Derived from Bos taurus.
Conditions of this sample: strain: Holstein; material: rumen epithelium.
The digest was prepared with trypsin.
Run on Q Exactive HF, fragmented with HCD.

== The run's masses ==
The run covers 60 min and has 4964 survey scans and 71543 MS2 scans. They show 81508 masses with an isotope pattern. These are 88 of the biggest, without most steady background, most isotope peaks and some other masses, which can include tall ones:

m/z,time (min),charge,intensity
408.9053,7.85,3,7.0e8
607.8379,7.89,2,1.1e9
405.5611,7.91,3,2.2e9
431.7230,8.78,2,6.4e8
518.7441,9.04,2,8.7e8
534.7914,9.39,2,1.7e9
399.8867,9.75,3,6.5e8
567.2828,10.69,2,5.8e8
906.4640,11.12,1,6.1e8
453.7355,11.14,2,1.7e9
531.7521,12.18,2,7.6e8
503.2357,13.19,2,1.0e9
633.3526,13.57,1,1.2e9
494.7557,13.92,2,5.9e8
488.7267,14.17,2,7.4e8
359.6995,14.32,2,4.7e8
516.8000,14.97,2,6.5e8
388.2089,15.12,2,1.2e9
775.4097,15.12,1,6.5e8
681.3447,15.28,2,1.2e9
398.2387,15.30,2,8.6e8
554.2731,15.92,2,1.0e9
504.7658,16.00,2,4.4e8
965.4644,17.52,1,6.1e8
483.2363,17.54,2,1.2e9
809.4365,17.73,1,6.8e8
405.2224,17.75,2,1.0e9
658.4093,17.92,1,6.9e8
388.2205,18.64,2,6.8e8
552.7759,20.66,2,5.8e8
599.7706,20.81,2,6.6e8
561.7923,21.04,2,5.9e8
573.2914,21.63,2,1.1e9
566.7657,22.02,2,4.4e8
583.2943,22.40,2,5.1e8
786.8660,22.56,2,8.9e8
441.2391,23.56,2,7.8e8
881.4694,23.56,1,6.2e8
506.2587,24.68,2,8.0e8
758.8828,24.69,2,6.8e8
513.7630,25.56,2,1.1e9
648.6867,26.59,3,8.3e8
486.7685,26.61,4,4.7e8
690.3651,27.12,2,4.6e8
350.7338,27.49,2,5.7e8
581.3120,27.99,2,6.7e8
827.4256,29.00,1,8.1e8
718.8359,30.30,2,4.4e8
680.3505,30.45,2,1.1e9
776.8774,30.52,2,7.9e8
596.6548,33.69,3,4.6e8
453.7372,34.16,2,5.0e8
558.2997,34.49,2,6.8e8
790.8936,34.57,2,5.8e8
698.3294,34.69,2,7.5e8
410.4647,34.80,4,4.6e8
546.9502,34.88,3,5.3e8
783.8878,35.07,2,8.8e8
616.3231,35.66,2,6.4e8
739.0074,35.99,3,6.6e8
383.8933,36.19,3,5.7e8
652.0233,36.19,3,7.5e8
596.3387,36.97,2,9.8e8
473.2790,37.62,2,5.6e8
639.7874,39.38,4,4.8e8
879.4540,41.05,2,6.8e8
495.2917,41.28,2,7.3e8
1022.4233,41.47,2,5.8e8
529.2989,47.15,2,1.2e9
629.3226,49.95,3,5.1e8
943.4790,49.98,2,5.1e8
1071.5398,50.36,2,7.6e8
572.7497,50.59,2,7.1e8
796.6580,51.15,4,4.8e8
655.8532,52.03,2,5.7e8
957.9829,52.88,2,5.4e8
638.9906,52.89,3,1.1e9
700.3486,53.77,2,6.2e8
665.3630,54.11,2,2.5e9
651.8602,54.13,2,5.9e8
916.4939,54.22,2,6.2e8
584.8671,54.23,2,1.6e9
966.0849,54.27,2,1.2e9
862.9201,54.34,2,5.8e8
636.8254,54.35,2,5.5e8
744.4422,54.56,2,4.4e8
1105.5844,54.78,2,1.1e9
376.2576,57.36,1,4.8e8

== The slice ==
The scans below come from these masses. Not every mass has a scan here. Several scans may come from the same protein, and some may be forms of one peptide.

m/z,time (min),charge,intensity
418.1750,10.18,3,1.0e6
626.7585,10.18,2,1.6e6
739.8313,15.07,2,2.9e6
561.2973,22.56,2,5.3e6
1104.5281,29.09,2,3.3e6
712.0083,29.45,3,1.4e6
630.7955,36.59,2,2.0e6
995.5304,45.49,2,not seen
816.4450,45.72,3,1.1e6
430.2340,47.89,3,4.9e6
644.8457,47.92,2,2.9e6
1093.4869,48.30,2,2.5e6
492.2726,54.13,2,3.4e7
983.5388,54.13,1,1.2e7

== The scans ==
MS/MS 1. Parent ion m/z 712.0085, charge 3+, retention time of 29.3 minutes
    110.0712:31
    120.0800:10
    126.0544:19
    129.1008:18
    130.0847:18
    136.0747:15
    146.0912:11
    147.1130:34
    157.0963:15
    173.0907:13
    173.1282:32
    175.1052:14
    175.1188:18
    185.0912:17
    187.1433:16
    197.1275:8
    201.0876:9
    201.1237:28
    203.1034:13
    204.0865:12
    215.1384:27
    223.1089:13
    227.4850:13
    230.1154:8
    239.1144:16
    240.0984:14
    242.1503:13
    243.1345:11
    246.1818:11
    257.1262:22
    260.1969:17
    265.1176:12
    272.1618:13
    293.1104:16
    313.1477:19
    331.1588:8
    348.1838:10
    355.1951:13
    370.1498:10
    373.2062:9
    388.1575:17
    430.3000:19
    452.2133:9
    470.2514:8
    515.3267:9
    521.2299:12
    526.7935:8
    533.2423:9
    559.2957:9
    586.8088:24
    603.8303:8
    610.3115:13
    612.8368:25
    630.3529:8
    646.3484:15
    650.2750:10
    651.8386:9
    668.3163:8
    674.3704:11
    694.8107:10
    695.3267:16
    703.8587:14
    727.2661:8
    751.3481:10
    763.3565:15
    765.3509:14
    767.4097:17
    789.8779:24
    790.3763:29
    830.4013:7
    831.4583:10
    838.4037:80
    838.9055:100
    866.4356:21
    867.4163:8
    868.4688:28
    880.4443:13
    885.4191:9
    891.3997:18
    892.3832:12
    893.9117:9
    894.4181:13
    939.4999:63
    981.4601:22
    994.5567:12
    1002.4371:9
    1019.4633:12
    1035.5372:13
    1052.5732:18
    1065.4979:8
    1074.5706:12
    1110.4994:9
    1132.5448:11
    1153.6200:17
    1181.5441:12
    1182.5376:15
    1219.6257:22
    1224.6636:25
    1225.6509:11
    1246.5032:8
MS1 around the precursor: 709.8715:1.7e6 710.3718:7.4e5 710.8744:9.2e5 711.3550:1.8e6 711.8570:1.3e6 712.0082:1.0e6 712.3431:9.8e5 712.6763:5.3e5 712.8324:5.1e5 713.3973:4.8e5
Ions assigned: imm(F) at 120.0800, y1-H2O at 129.1008, y1-NH3 at 130.0847, y1 at 147.1130, a2 at 175.1052, b2-H2O at 185.0912, y3^2+ at 187.1433, b2 at 203.1034, y2 at 260.1969, b3-H2O at 313.1477, b3 at 331.1588, y4 at 430.3000, QPPE internal at 452.2133, y11-NH3^2+ at 668.3163, y6 at 674.3704, b7-NH3 at 765.3509, y13^2+ at 789.8779, y13^2+ iso1 at 790.3763, y14^2+ at 838.4037, y14^2+ iso1 at 838.9055, y15-NH3^2+ at 893.9117, y15-NH3^2+ iso1 at 894.4181
Match: TTQQPPEQC(cam)DFKEN(deam)GLLK
Posterior probability: 95%
Also possible: none found
From: Cathelicidin-1 (CATHL1, P22226)

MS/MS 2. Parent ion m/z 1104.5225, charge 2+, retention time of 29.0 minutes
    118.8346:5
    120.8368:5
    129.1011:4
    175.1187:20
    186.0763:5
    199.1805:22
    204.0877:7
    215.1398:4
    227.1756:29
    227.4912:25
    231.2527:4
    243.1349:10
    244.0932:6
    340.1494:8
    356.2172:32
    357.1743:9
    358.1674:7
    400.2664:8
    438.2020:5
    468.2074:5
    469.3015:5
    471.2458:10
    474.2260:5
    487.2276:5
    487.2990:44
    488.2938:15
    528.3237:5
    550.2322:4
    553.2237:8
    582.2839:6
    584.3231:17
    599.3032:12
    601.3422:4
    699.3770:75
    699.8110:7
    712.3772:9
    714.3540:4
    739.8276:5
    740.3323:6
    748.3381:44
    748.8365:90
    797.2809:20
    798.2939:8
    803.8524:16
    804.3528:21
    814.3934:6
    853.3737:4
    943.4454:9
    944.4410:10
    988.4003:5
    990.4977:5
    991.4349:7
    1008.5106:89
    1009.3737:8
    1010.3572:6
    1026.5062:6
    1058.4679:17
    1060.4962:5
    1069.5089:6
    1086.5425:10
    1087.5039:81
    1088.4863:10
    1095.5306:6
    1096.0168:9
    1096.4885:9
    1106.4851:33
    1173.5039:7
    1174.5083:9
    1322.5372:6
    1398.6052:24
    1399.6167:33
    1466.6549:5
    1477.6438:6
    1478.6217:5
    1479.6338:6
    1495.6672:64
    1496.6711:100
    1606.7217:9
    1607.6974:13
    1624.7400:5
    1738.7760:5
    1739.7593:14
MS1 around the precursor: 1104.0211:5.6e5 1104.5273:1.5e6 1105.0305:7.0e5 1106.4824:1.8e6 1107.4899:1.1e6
Ions assigned: y1 at 175.1187, a2 at 199.1805, b2 at 227.1756, b3 at 356.2172, LDQ internal at 357.1743, y3 at 400.2664, b4 at 469.3015, LELD internal at 471.2458, y4 at 487.2990, PPQDD internal at 553.2237, b5 at 584.3231, y6 at 699.3770, y12^2+ at 699.8110, b6 at 712.3772, y13-NH3^2+ at 739.8276, y13-NH3^2+ iso1 at 740.3323, y13^2+ at 748.3381, y13^2+ iso1 at 748.8365, y14-NH3^2+ at 803.8524, y14-NH3^2+ iso1 at 804.3528, y7 at 814.3934, y8 at 943.4454, y8 iso1 at 944.4410, y9 at 1058.4679, y10 at 1173.5039, y10 iso1 at 1174.5083, y12 at 1398.6052, y12 iso1 at 1399.6167, y13-H2O at 1477.6438, y13-NH3 at 1478.6217, y13-NH3 iso1 at 1479.6338, y13 at 1495.6672, y13 iso1 at 1496.6711
Match: LLELDQPPQDDEDPDSPKR with an M+1 precursor
Posterior probability: 45%
Also possible: LLELDQ(deam)PPQDDEDPDSPKR, probability 40%
From: Cathelicidin-1 (CATHL1, P22226)

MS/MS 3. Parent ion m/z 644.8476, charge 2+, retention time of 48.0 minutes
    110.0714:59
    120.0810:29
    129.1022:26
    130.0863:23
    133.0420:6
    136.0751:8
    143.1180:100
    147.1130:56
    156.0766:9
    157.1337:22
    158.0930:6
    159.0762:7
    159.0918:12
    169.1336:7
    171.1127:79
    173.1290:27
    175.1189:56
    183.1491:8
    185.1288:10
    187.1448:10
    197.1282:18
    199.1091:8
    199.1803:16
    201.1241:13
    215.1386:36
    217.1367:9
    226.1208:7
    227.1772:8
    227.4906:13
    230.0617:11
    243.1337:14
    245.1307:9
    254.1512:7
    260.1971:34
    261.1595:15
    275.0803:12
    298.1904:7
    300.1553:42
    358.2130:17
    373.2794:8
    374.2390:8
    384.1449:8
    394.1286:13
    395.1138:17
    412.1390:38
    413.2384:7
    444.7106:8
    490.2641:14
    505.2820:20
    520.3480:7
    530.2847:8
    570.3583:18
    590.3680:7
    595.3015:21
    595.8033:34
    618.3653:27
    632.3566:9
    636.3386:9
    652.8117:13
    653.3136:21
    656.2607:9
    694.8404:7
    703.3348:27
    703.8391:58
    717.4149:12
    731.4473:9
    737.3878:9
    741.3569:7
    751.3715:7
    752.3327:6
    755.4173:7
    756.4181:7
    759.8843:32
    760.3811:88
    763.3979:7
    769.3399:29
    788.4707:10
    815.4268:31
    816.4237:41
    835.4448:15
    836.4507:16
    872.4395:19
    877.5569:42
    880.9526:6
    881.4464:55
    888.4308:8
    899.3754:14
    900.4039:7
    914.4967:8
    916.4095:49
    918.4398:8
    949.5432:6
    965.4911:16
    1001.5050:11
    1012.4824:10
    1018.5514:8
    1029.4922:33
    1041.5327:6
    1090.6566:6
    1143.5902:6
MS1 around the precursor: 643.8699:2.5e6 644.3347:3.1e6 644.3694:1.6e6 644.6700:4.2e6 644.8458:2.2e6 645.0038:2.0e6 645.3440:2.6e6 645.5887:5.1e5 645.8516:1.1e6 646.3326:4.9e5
Ions assigned: imm(H) at 110.0714, imm(F) at 120.0810, y1-H2O at 129.1022, y1-NH3 at 130.0863, a1 at 133.0420, y1 at 147.1130, y2 at 260.1971, b2 at 275.0803, PFL internal at 358.2130, y3 at 373.2794, a3 at 384.1449, b3-H2O at 394.1286, b3-NH3 at 395.1138, b3 at 412.1390, PFLF internal at 505.2820, y4 at 520.3480, PFLFL internal at 618.3653, parent-NH3^2+ at 636.3386, b5 at 656.2607, PFLFLI internal at 731.4473, b6 at 769.3399, y7 at 877.5569, b7-NH3 at 899.3754, b7 at 916.4095, a8 at 1001.5050, b8-NH3 at 1012.4824, b8 at 1029.4922
Match: C(cam)NHPFLFLIK
Posterior probability: 99%
Also possible: none found
From: Serpin domain-containing protein (LOC100337223, A0AAA9S3X6)

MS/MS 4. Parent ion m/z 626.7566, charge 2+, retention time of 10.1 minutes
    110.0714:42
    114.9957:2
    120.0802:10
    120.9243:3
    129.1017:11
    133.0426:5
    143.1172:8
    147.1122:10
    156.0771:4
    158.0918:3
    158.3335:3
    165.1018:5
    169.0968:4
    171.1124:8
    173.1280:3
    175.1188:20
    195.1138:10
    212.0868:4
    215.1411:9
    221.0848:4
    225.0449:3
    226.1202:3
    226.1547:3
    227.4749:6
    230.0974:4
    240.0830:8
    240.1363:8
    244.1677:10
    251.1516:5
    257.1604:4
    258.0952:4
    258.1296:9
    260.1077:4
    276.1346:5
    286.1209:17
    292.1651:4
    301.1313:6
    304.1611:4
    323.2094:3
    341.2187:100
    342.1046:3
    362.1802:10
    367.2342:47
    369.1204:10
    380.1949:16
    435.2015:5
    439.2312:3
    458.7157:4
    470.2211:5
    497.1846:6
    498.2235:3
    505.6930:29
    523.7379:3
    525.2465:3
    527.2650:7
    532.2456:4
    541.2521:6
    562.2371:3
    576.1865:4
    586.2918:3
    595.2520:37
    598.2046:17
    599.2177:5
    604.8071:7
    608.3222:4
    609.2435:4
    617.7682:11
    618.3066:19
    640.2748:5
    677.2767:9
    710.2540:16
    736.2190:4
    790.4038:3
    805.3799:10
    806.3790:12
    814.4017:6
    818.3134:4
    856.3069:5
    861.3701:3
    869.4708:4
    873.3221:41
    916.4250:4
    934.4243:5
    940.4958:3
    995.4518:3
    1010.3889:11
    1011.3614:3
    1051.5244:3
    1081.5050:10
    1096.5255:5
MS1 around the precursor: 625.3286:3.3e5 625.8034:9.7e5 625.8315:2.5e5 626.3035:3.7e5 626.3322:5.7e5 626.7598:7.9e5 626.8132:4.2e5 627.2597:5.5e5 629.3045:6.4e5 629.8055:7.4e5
Ions assigned: imm(H) at 110.0714, y1-H2O at 129.1017, imm(C(cam)) at 133.0426, y1 at 147.1122, a2 at 215.1411, y2-H2O at 257.1604, b3-H2O at 362.1802, b3 at 380.1949, y3 at 435.2015, y7-NH3^2+ at 497.1846, y7^2+ at 505.6930, b4-H2O at 525.2465, y8^2+ at 562.2371, HYDC(cam) internal at 576.1865, b5-H2O at 640.2748, y5 at 710.2540, b6 at 818.3134, y6-NH3 at 856.3069, y6 at 873.3221, y7 at 1010.3889
Match: ELHYDC(cam)C(cam)QK
Posterior probability: 99%
Also possible: none found
From: CD59 glycoprotein (CD59, Q32PA1)

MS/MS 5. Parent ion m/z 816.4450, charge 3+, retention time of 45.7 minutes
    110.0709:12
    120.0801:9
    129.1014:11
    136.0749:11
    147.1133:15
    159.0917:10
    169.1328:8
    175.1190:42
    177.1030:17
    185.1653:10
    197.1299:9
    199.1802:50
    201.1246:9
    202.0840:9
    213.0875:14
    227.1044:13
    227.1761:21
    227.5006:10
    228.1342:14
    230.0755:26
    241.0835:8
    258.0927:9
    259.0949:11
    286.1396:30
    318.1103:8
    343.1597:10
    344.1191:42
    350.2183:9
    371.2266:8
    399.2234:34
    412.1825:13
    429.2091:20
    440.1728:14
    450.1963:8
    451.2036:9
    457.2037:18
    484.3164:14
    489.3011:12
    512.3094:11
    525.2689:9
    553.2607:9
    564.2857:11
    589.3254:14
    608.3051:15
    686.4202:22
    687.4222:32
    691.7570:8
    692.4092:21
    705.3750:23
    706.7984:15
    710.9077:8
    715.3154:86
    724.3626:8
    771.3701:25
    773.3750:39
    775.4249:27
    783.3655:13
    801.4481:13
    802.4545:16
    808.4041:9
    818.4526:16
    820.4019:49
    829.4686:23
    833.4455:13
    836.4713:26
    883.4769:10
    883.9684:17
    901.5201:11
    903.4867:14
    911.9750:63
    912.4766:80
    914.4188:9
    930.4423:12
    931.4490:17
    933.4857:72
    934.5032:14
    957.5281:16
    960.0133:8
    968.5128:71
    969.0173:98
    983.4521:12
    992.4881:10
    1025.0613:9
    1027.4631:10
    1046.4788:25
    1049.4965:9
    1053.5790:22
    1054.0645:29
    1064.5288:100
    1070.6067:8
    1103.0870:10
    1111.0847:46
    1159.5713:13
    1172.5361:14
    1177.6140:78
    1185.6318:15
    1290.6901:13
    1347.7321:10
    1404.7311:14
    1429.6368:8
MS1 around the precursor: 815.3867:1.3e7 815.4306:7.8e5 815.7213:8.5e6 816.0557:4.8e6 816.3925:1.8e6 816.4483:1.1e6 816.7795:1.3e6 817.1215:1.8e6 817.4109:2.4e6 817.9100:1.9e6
Ions assigned: y1 at 175.1190, a2 at 199.1802, b2 at 227.1761, b4 at 399.2234, a5 at 484.3164, b5 at 512.3094, y12^2+ at 710.9077, y13^2+ at 775.4249, y15^2+ at 883.4769, y16^2+ at 911.9750, y16^2+ iso1 at 912.4766, y17-NH3^2+ at 960.0133, y17^2+ at 968.5128, y17^2+ iso1 at 969.0173, y18^2+ at 1025.0613, y19^2+ at 1053.5790, y20^2+ at 1111.0847
Match: IIDGILGTDEGQQILQRPVPER
Posterior probability: 90%
Also possible: none found
From: Nuclear mitotic apparatus protein 1 (NUMA1, A0ABI0P0E9)
Likely co-fragmented peptide: NDGGLLMIDSETAGIK, 2+, precursor 817.41. Ions: y1 at 147.1133, b2 at 230.0755, b4 at 344.1191, b5 at 457.2037, y5 at 489.3011, y7 at 705.3750, y8 at 820.4019, y9 at 933.4857, y10 at 1064.5288, y11 at 1177.6140

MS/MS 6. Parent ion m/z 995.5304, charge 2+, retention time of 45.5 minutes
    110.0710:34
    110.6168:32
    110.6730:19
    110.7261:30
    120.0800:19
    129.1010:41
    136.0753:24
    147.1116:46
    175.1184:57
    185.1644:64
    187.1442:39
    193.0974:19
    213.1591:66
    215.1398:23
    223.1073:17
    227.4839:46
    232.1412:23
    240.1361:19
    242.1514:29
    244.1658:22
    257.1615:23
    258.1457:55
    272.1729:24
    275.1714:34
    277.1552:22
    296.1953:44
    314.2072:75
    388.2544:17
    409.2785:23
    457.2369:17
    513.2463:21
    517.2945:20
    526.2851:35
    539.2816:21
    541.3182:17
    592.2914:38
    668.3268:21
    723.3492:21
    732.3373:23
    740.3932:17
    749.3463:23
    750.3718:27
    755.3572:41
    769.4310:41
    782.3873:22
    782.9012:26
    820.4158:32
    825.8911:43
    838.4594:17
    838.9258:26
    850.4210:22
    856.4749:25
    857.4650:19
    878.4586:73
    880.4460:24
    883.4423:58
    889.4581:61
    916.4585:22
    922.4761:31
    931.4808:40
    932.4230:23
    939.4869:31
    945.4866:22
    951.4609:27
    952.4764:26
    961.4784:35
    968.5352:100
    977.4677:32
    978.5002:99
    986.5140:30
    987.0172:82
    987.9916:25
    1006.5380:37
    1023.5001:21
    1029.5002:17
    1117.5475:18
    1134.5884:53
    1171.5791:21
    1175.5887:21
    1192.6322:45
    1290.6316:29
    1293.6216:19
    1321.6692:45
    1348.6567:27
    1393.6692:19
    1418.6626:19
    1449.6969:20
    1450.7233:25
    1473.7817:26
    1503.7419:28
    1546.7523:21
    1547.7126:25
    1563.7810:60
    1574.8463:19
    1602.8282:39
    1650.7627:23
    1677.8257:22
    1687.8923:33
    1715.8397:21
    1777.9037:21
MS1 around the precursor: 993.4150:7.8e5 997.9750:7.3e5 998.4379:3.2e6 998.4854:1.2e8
Ions assigned: y1-H2O at 129.1010, y1 at 147.1116, a2 at 185.1644, b2 at 213.1591, y2-H2O at 257.1615, y2-NH3 at 258.1457, y2 at 275.1714, b3-H2O at 296.1953, b3 at 314.2072, y3 at 388.2544, b4-H2O at 409.2785, TINQ internal at 457.2369, y4 at 517.2945, y5 at 668.3268, y12^2+ at 782.3873, y13^2+ at 838.9258, y7 at 878.4586, y14-H2O^2+ at 880.4460, y14^2+ at 889.4581, b15^2+ at 922.4761, parent-H2O^2+ at 986.5140, parent-NH3^2+ at 987.0172, y8 at 1006.5380, y9-NH3 at 1175.5887, y9 at 1192.6322, y10 at 1321.6692, b12 at 1473.7817, y12-NH3 at 1546.7523, y12 at 1563.7810, b13 at 1602.8282, y14 at 1777.9037
Match: LVTINQEWKPIEELQK, carrying a sodium ion in place of a proton (+21.982 Da) at an undetermined site
Posterior probability: 90%
Also possible: none found
From: Chromosome 10 C15orf48 homolog (C10H15orf48, A5PK67)

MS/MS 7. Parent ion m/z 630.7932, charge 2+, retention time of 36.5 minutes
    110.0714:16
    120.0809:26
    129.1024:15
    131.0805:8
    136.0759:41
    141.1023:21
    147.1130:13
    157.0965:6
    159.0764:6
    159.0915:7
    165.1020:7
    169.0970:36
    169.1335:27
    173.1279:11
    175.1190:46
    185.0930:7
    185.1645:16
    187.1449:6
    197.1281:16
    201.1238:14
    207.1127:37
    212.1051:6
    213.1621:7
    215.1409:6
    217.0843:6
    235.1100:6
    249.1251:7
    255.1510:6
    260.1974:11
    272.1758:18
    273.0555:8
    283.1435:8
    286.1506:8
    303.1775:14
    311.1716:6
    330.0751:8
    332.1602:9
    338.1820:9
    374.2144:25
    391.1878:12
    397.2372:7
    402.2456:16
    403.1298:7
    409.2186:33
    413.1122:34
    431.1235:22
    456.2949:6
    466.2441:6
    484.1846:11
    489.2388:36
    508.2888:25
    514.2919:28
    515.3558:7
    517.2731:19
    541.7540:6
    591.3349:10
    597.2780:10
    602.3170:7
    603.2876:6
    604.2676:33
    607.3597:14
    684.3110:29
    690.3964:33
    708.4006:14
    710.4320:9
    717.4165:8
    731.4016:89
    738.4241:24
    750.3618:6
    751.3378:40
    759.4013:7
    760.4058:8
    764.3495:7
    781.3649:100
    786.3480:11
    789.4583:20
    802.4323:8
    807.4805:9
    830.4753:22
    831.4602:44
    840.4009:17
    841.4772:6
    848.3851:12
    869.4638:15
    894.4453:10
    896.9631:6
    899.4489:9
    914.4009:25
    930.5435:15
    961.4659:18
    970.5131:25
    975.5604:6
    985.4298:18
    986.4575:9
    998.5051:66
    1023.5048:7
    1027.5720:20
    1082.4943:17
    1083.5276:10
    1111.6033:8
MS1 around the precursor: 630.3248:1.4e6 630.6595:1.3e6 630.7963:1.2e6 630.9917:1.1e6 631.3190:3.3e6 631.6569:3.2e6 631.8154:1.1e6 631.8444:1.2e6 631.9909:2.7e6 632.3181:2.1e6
Ions assigned: y1 at 175.1190, b2 at 273.0555, b3 at 330.0751, y3 at 402.2456, a4 at 403.1298, b4-H2O at 413.1122, b4 at 431.1235, y4 at 517.2731, y6 at 731.4016, y7 at 830.4753
Match: C(pyrocam)EGTVTLDQVR
Posterior probability: 70%
Also possible: none found
From: Cathelicidin-1 (CATHL1, P22226), if the peptide is right

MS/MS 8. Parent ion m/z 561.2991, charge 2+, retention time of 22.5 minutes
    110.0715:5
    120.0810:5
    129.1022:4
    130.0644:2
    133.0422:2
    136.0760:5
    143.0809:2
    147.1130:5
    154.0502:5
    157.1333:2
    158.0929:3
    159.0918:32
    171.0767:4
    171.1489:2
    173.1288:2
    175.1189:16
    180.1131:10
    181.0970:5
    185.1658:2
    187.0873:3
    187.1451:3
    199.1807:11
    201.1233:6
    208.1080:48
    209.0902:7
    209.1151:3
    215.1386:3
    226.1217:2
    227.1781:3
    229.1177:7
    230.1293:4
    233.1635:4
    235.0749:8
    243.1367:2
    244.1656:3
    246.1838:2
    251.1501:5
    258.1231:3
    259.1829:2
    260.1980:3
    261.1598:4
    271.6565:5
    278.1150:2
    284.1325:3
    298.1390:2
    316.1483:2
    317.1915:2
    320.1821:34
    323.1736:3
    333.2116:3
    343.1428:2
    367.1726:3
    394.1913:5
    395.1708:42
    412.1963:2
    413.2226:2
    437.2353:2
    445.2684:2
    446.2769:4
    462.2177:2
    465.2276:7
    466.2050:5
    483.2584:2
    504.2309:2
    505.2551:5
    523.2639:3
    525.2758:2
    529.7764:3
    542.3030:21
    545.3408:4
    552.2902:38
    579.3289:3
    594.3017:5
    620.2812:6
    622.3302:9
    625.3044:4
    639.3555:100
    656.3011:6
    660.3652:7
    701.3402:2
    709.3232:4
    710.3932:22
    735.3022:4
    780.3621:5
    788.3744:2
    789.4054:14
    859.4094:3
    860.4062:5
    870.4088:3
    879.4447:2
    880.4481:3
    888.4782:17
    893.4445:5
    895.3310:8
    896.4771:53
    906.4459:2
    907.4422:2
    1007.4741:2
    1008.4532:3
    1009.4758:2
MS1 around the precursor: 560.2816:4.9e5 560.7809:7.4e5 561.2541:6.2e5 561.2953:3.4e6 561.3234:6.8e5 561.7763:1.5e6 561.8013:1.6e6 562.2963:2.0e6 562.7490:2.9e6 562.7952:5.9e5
Ions assigned: AA internal at 143.0809, y1-NH3 at 158.0929, imm(W) at 159.0918, y1 at 175.1189, b2-H2O at 208.1080, b2-NH3 at 209.0902, b2 at 226.1217, WA-CO internal at 230.1293, WA internal at 258.1231, y5^2+ at 271.6565, y3 at 317.1915, y6^2+ at 320.1821, PPQ internal at 323.1736, b3-H2O at 394.1913, b3-NH3 at 395.1708, b3 at 412.1963, b4-H2O at 465.2276, b4-NH3 at 466.2050, y5-NH3 at 525.2758, y5 at 542.3030, parent-H2O^2+ at 552.2902, y6-NH3 at 622.3302, y6 at 639.3555, y7 at 710.3932, b7-NH3 at 788.3744, b8-NH3 at 859.4094, y8-NH3 at 879.4447, y8 at 896.4771
Match: QPWAPPQAAR
Posterior probability: 99%
Also possible: none found
From: Cathelicidin-1 (CATHL1, P22226)

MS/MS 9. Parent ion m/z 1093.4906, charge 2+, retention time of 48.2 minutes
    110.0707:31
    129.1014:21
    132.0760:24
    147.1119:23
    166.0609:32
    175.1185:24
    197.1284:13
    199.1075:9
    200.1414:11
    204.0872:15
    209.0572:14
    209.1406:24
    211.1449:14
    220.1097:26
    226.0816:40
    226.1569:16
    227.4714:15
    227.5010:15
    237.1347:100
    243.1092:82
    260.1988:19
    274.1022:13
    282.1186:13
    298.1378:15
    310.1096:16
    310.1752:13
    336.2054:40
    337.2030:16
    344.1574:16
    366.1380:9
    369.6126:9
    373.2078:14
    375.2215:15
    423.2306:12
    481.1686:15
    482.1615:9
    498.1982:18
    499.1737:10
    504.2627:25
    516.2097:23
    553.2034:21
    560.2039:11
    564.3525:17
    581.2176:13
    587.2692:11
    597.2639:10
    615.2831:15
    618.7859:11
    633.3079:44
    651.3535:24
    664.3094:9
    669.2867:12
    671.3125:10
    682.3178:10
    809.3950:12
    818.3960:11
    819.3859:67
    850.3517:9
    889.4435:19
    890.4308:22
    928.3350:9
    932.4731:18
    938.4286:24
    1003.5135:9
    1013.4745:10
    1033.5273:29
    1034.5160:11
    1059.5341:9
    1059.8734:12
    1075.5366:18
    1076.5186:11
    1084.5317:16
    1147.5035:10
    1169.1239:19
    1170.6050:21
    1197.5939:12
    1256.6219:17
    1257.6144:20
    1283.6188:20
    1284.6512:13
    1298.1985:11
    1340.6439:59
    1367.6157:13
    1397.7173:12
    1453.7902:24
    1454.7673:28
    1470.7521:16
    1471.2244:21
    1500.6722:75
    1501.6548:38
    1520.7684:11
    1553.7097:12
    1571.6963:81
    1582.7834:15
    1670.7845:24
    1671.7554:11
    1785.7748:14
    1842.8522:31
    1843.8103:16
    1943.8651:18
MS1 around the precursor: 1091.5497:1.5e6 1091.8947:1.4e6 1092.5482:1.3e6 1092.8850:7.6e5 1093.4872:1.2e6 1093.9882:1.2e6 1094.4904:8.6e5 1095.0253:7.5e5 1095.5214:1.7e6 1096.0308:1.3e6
Ions assigned: y1-H2O at 129.1014, y1 at 147.1119, b2-NH3 at 226.0816, b2 at 243.1092, y2 at 260.1988, TGD internal at 274.1022, b3 at 344.1574, y3 at 375.2215, b5-H2O at 498.1982, b5-NH3 at 499.1737, y4 at 504.2627, b5 at 516.2097, WEED internal at 560.2039, b6-H2O at 597.2639, b6 at 615.2831, y5 at 633.3079, b7-NH3 at 669.2867, y6 at 819.3859, y7 at 932.4731, y8 at 1033.5273, y10 at 1283.6188, y11 at 1340.6439, b13 at 1367.6157, y12 at 1500.6722, y13-H2O at 1553.7097, y13 at 1571.6963, y14 at 1670.7845, y15 at 1785.7748, y16 at 1842.8522, y17 at 1943.8651
Match: NQTGDVAC(cam)GSYTLWEEDLK
Posterior probability: 99%
Also possible: none found
From: Cytosolic beta-glucosidase (GBA3, A0A3Q1M378)

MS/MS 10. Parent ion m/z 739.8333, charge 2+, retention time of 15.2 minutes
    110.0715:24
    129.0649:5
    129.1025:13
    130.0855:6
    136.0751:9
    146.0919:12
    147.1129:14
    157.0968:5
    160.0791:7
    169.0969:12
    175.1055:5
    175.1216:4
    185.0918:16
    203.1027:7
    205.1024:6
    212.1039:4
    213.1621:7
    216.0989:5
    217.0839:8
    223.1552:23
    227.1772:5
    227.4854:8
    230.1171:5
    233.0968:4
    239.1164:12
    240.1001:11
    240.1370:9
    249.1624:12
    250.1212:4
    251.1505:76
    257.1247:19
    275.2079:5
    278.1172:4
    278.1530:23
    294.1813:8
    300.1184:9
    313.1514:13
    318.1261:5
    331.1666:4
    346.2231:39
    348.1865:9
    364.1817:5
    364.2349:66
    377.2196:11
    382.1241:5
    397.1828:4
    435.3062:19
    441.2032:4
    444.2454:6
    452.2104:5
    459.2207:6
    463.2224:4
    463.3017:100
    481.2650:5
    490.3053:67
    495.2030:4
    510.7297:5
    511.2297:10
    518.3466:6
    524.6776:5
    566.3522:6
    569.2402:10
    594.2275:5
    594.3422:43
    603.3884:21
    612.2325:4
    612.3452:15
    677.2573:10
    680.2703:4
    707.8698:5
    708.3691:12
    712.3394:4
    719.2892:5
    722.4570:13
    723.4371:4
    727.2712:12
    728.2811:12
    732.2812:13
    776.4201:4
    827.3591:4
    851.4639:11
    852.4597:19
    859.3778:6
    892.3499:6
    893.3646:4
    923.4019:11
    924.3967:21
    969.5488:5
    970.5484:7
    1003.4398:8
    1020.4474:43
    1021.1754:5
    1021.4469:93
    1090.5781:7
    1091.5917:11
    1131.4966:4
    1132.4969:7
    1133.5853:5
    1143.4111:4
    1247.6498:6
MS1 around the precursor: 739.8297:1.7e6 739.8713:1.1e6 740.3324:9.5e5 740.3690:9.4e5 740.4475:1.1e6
Against scan 1, this peptide measures about 655.35 Da lighter. Shared peaks include that scan's b2 and y1. Moved by the same mass, divided by the ion's charge: scan 1's y14^2+ to 510.7297 (y8^2+ here).
Ions assigned: y1-H2O at 129.1025, y1-NH3 at 130.0855, y1 at 147.1129, a2 at 175.1055, b2-H2O at 185.0918, b2 at 203.1027, y2 at 294.1813, b3-H2O at 313.1514, b4 at 459.2207, y8^2+ at 510.7297, y4 at 569.2402, y5-NH3 at 680.2703, y7 at 923.4019, y8 at 1020.4474
Match: TTQQPPEQC(cam)DFK
Posterior probability: 90%
Also possible: none found
From: Cathelicidin-1 (CATHL1, P22226)

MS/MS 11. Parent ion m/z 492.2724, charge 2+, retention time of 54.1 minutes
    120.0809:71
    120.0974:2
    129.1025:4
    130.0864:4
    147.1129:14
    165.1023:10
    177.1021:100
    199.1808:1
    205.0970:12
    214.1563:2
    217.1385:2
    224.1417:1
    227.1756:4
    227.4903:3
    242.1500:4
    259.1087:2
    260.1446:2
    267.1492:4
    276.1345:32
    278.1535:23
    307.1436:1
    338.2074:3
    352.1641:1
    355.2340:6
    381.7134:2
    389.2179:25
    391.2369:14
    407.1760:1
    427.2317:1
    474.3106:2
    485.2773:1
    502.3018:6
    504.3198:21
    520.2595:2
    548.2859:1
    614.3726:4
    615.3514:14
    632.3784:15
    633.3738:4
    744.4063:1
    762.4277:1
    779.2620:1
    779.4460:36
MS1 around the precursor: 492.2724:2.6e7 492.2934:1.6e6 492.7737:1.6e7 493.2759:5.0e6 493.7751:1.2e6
Ions assigned: imm(F) at 120.0809, y1-H2O at 129.1025, y1-NH3 at 130.0864, y1 at 147.1129, a2 at 177.1021, LL-CO internal at 199.1808, b2 at 205.0970, QL-CO internal at 214.1563, LL internal at 227.1756, QL internal at 242.1500, y2-H2O at 260.1446, FQ internal at 276.1345, y2 at 278.1535, b3 at 352.1641, QLL internal at 355.2340, y6-NH3^2+ at 381.7134, FQL internal at 389.2179, y3 at 391.2369, FQLL internal at 502.3018, y4 at 504.3198, y5-NH3 at 615.3514, y5 at 632.3784, y6-NH3 at 762.4277, y6 at 779.4460
Match: GFFQLLMK
Posterior probability: 99%
Also possible: none found
From: Chromosome 10 C15orf48 homolog (C10H15orf48, A5PK67)

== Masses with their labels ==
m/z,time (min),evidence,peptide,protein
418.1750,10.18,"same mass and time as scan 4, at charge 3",ELHYDC(cam)C(cam)QK,CD59
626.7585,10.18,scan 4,ELHYDC(cam)C(cam)QK,CD59
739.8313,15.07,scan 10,TTQQPPEQC(cam)DFK,CATHL1
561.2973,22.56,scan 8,QPWAPPQAAR,CATHL1
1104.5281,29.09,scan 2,LLELDQPPQDDEDPDSPKR with an M+1 precursor (modification uncertain),CATHL1
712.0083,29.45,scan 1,TTQQPPEQC(cam)DFKEN(deam)GLLK,CATHL1
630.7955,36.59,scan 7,C(pyrocam)EGTVTLDQVR (uncertain),"CATHL1, if the peptide is right"
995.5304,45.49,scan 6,"LVTINQEWKPIEELQK, carrying a sodium ion in place of a proton (+21.982 Da) at an undetermined site",C10H15orf48
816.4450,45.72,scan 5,IIDGILGTDEGQQILQRPVPER,NUMA1
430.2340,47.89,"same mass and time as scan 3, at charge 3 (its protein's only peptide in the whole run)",C(cam)NHPFLFLIK,Serpin domain-containing protein (A0AAA9S3X6) (rests on one peptide)
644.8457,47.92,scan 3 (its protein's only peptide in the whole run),C(cam)NHPFLFLIK,Serpin domain-containing protein (A0AAA9S3X6) (rests on one peptide)
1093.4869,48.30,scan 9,NQTGDVAC(cam)GSYTLWEEDLK,GBA3
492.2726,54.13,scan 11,GFFQLLMK,C10H15orf48
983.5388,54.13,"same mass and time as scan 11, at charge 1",GFFQLLMK,C10H15orf48

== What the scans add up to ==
- Scans 1, 2, 8 and 10: 4 peptides of Cathelicidin-1 (CATHL1, P22226). These scans cover residues 57-75, 88-105 and 135-144 of its 155 residues. Scan 7 may belong here too.
- Scans 6 and 11: 2 peptides of Chromosome 10 C15orf48 homolog (C10H15orf48, A5PK67). These scans cover residues 2-9 and 62-77 of its 83 residues.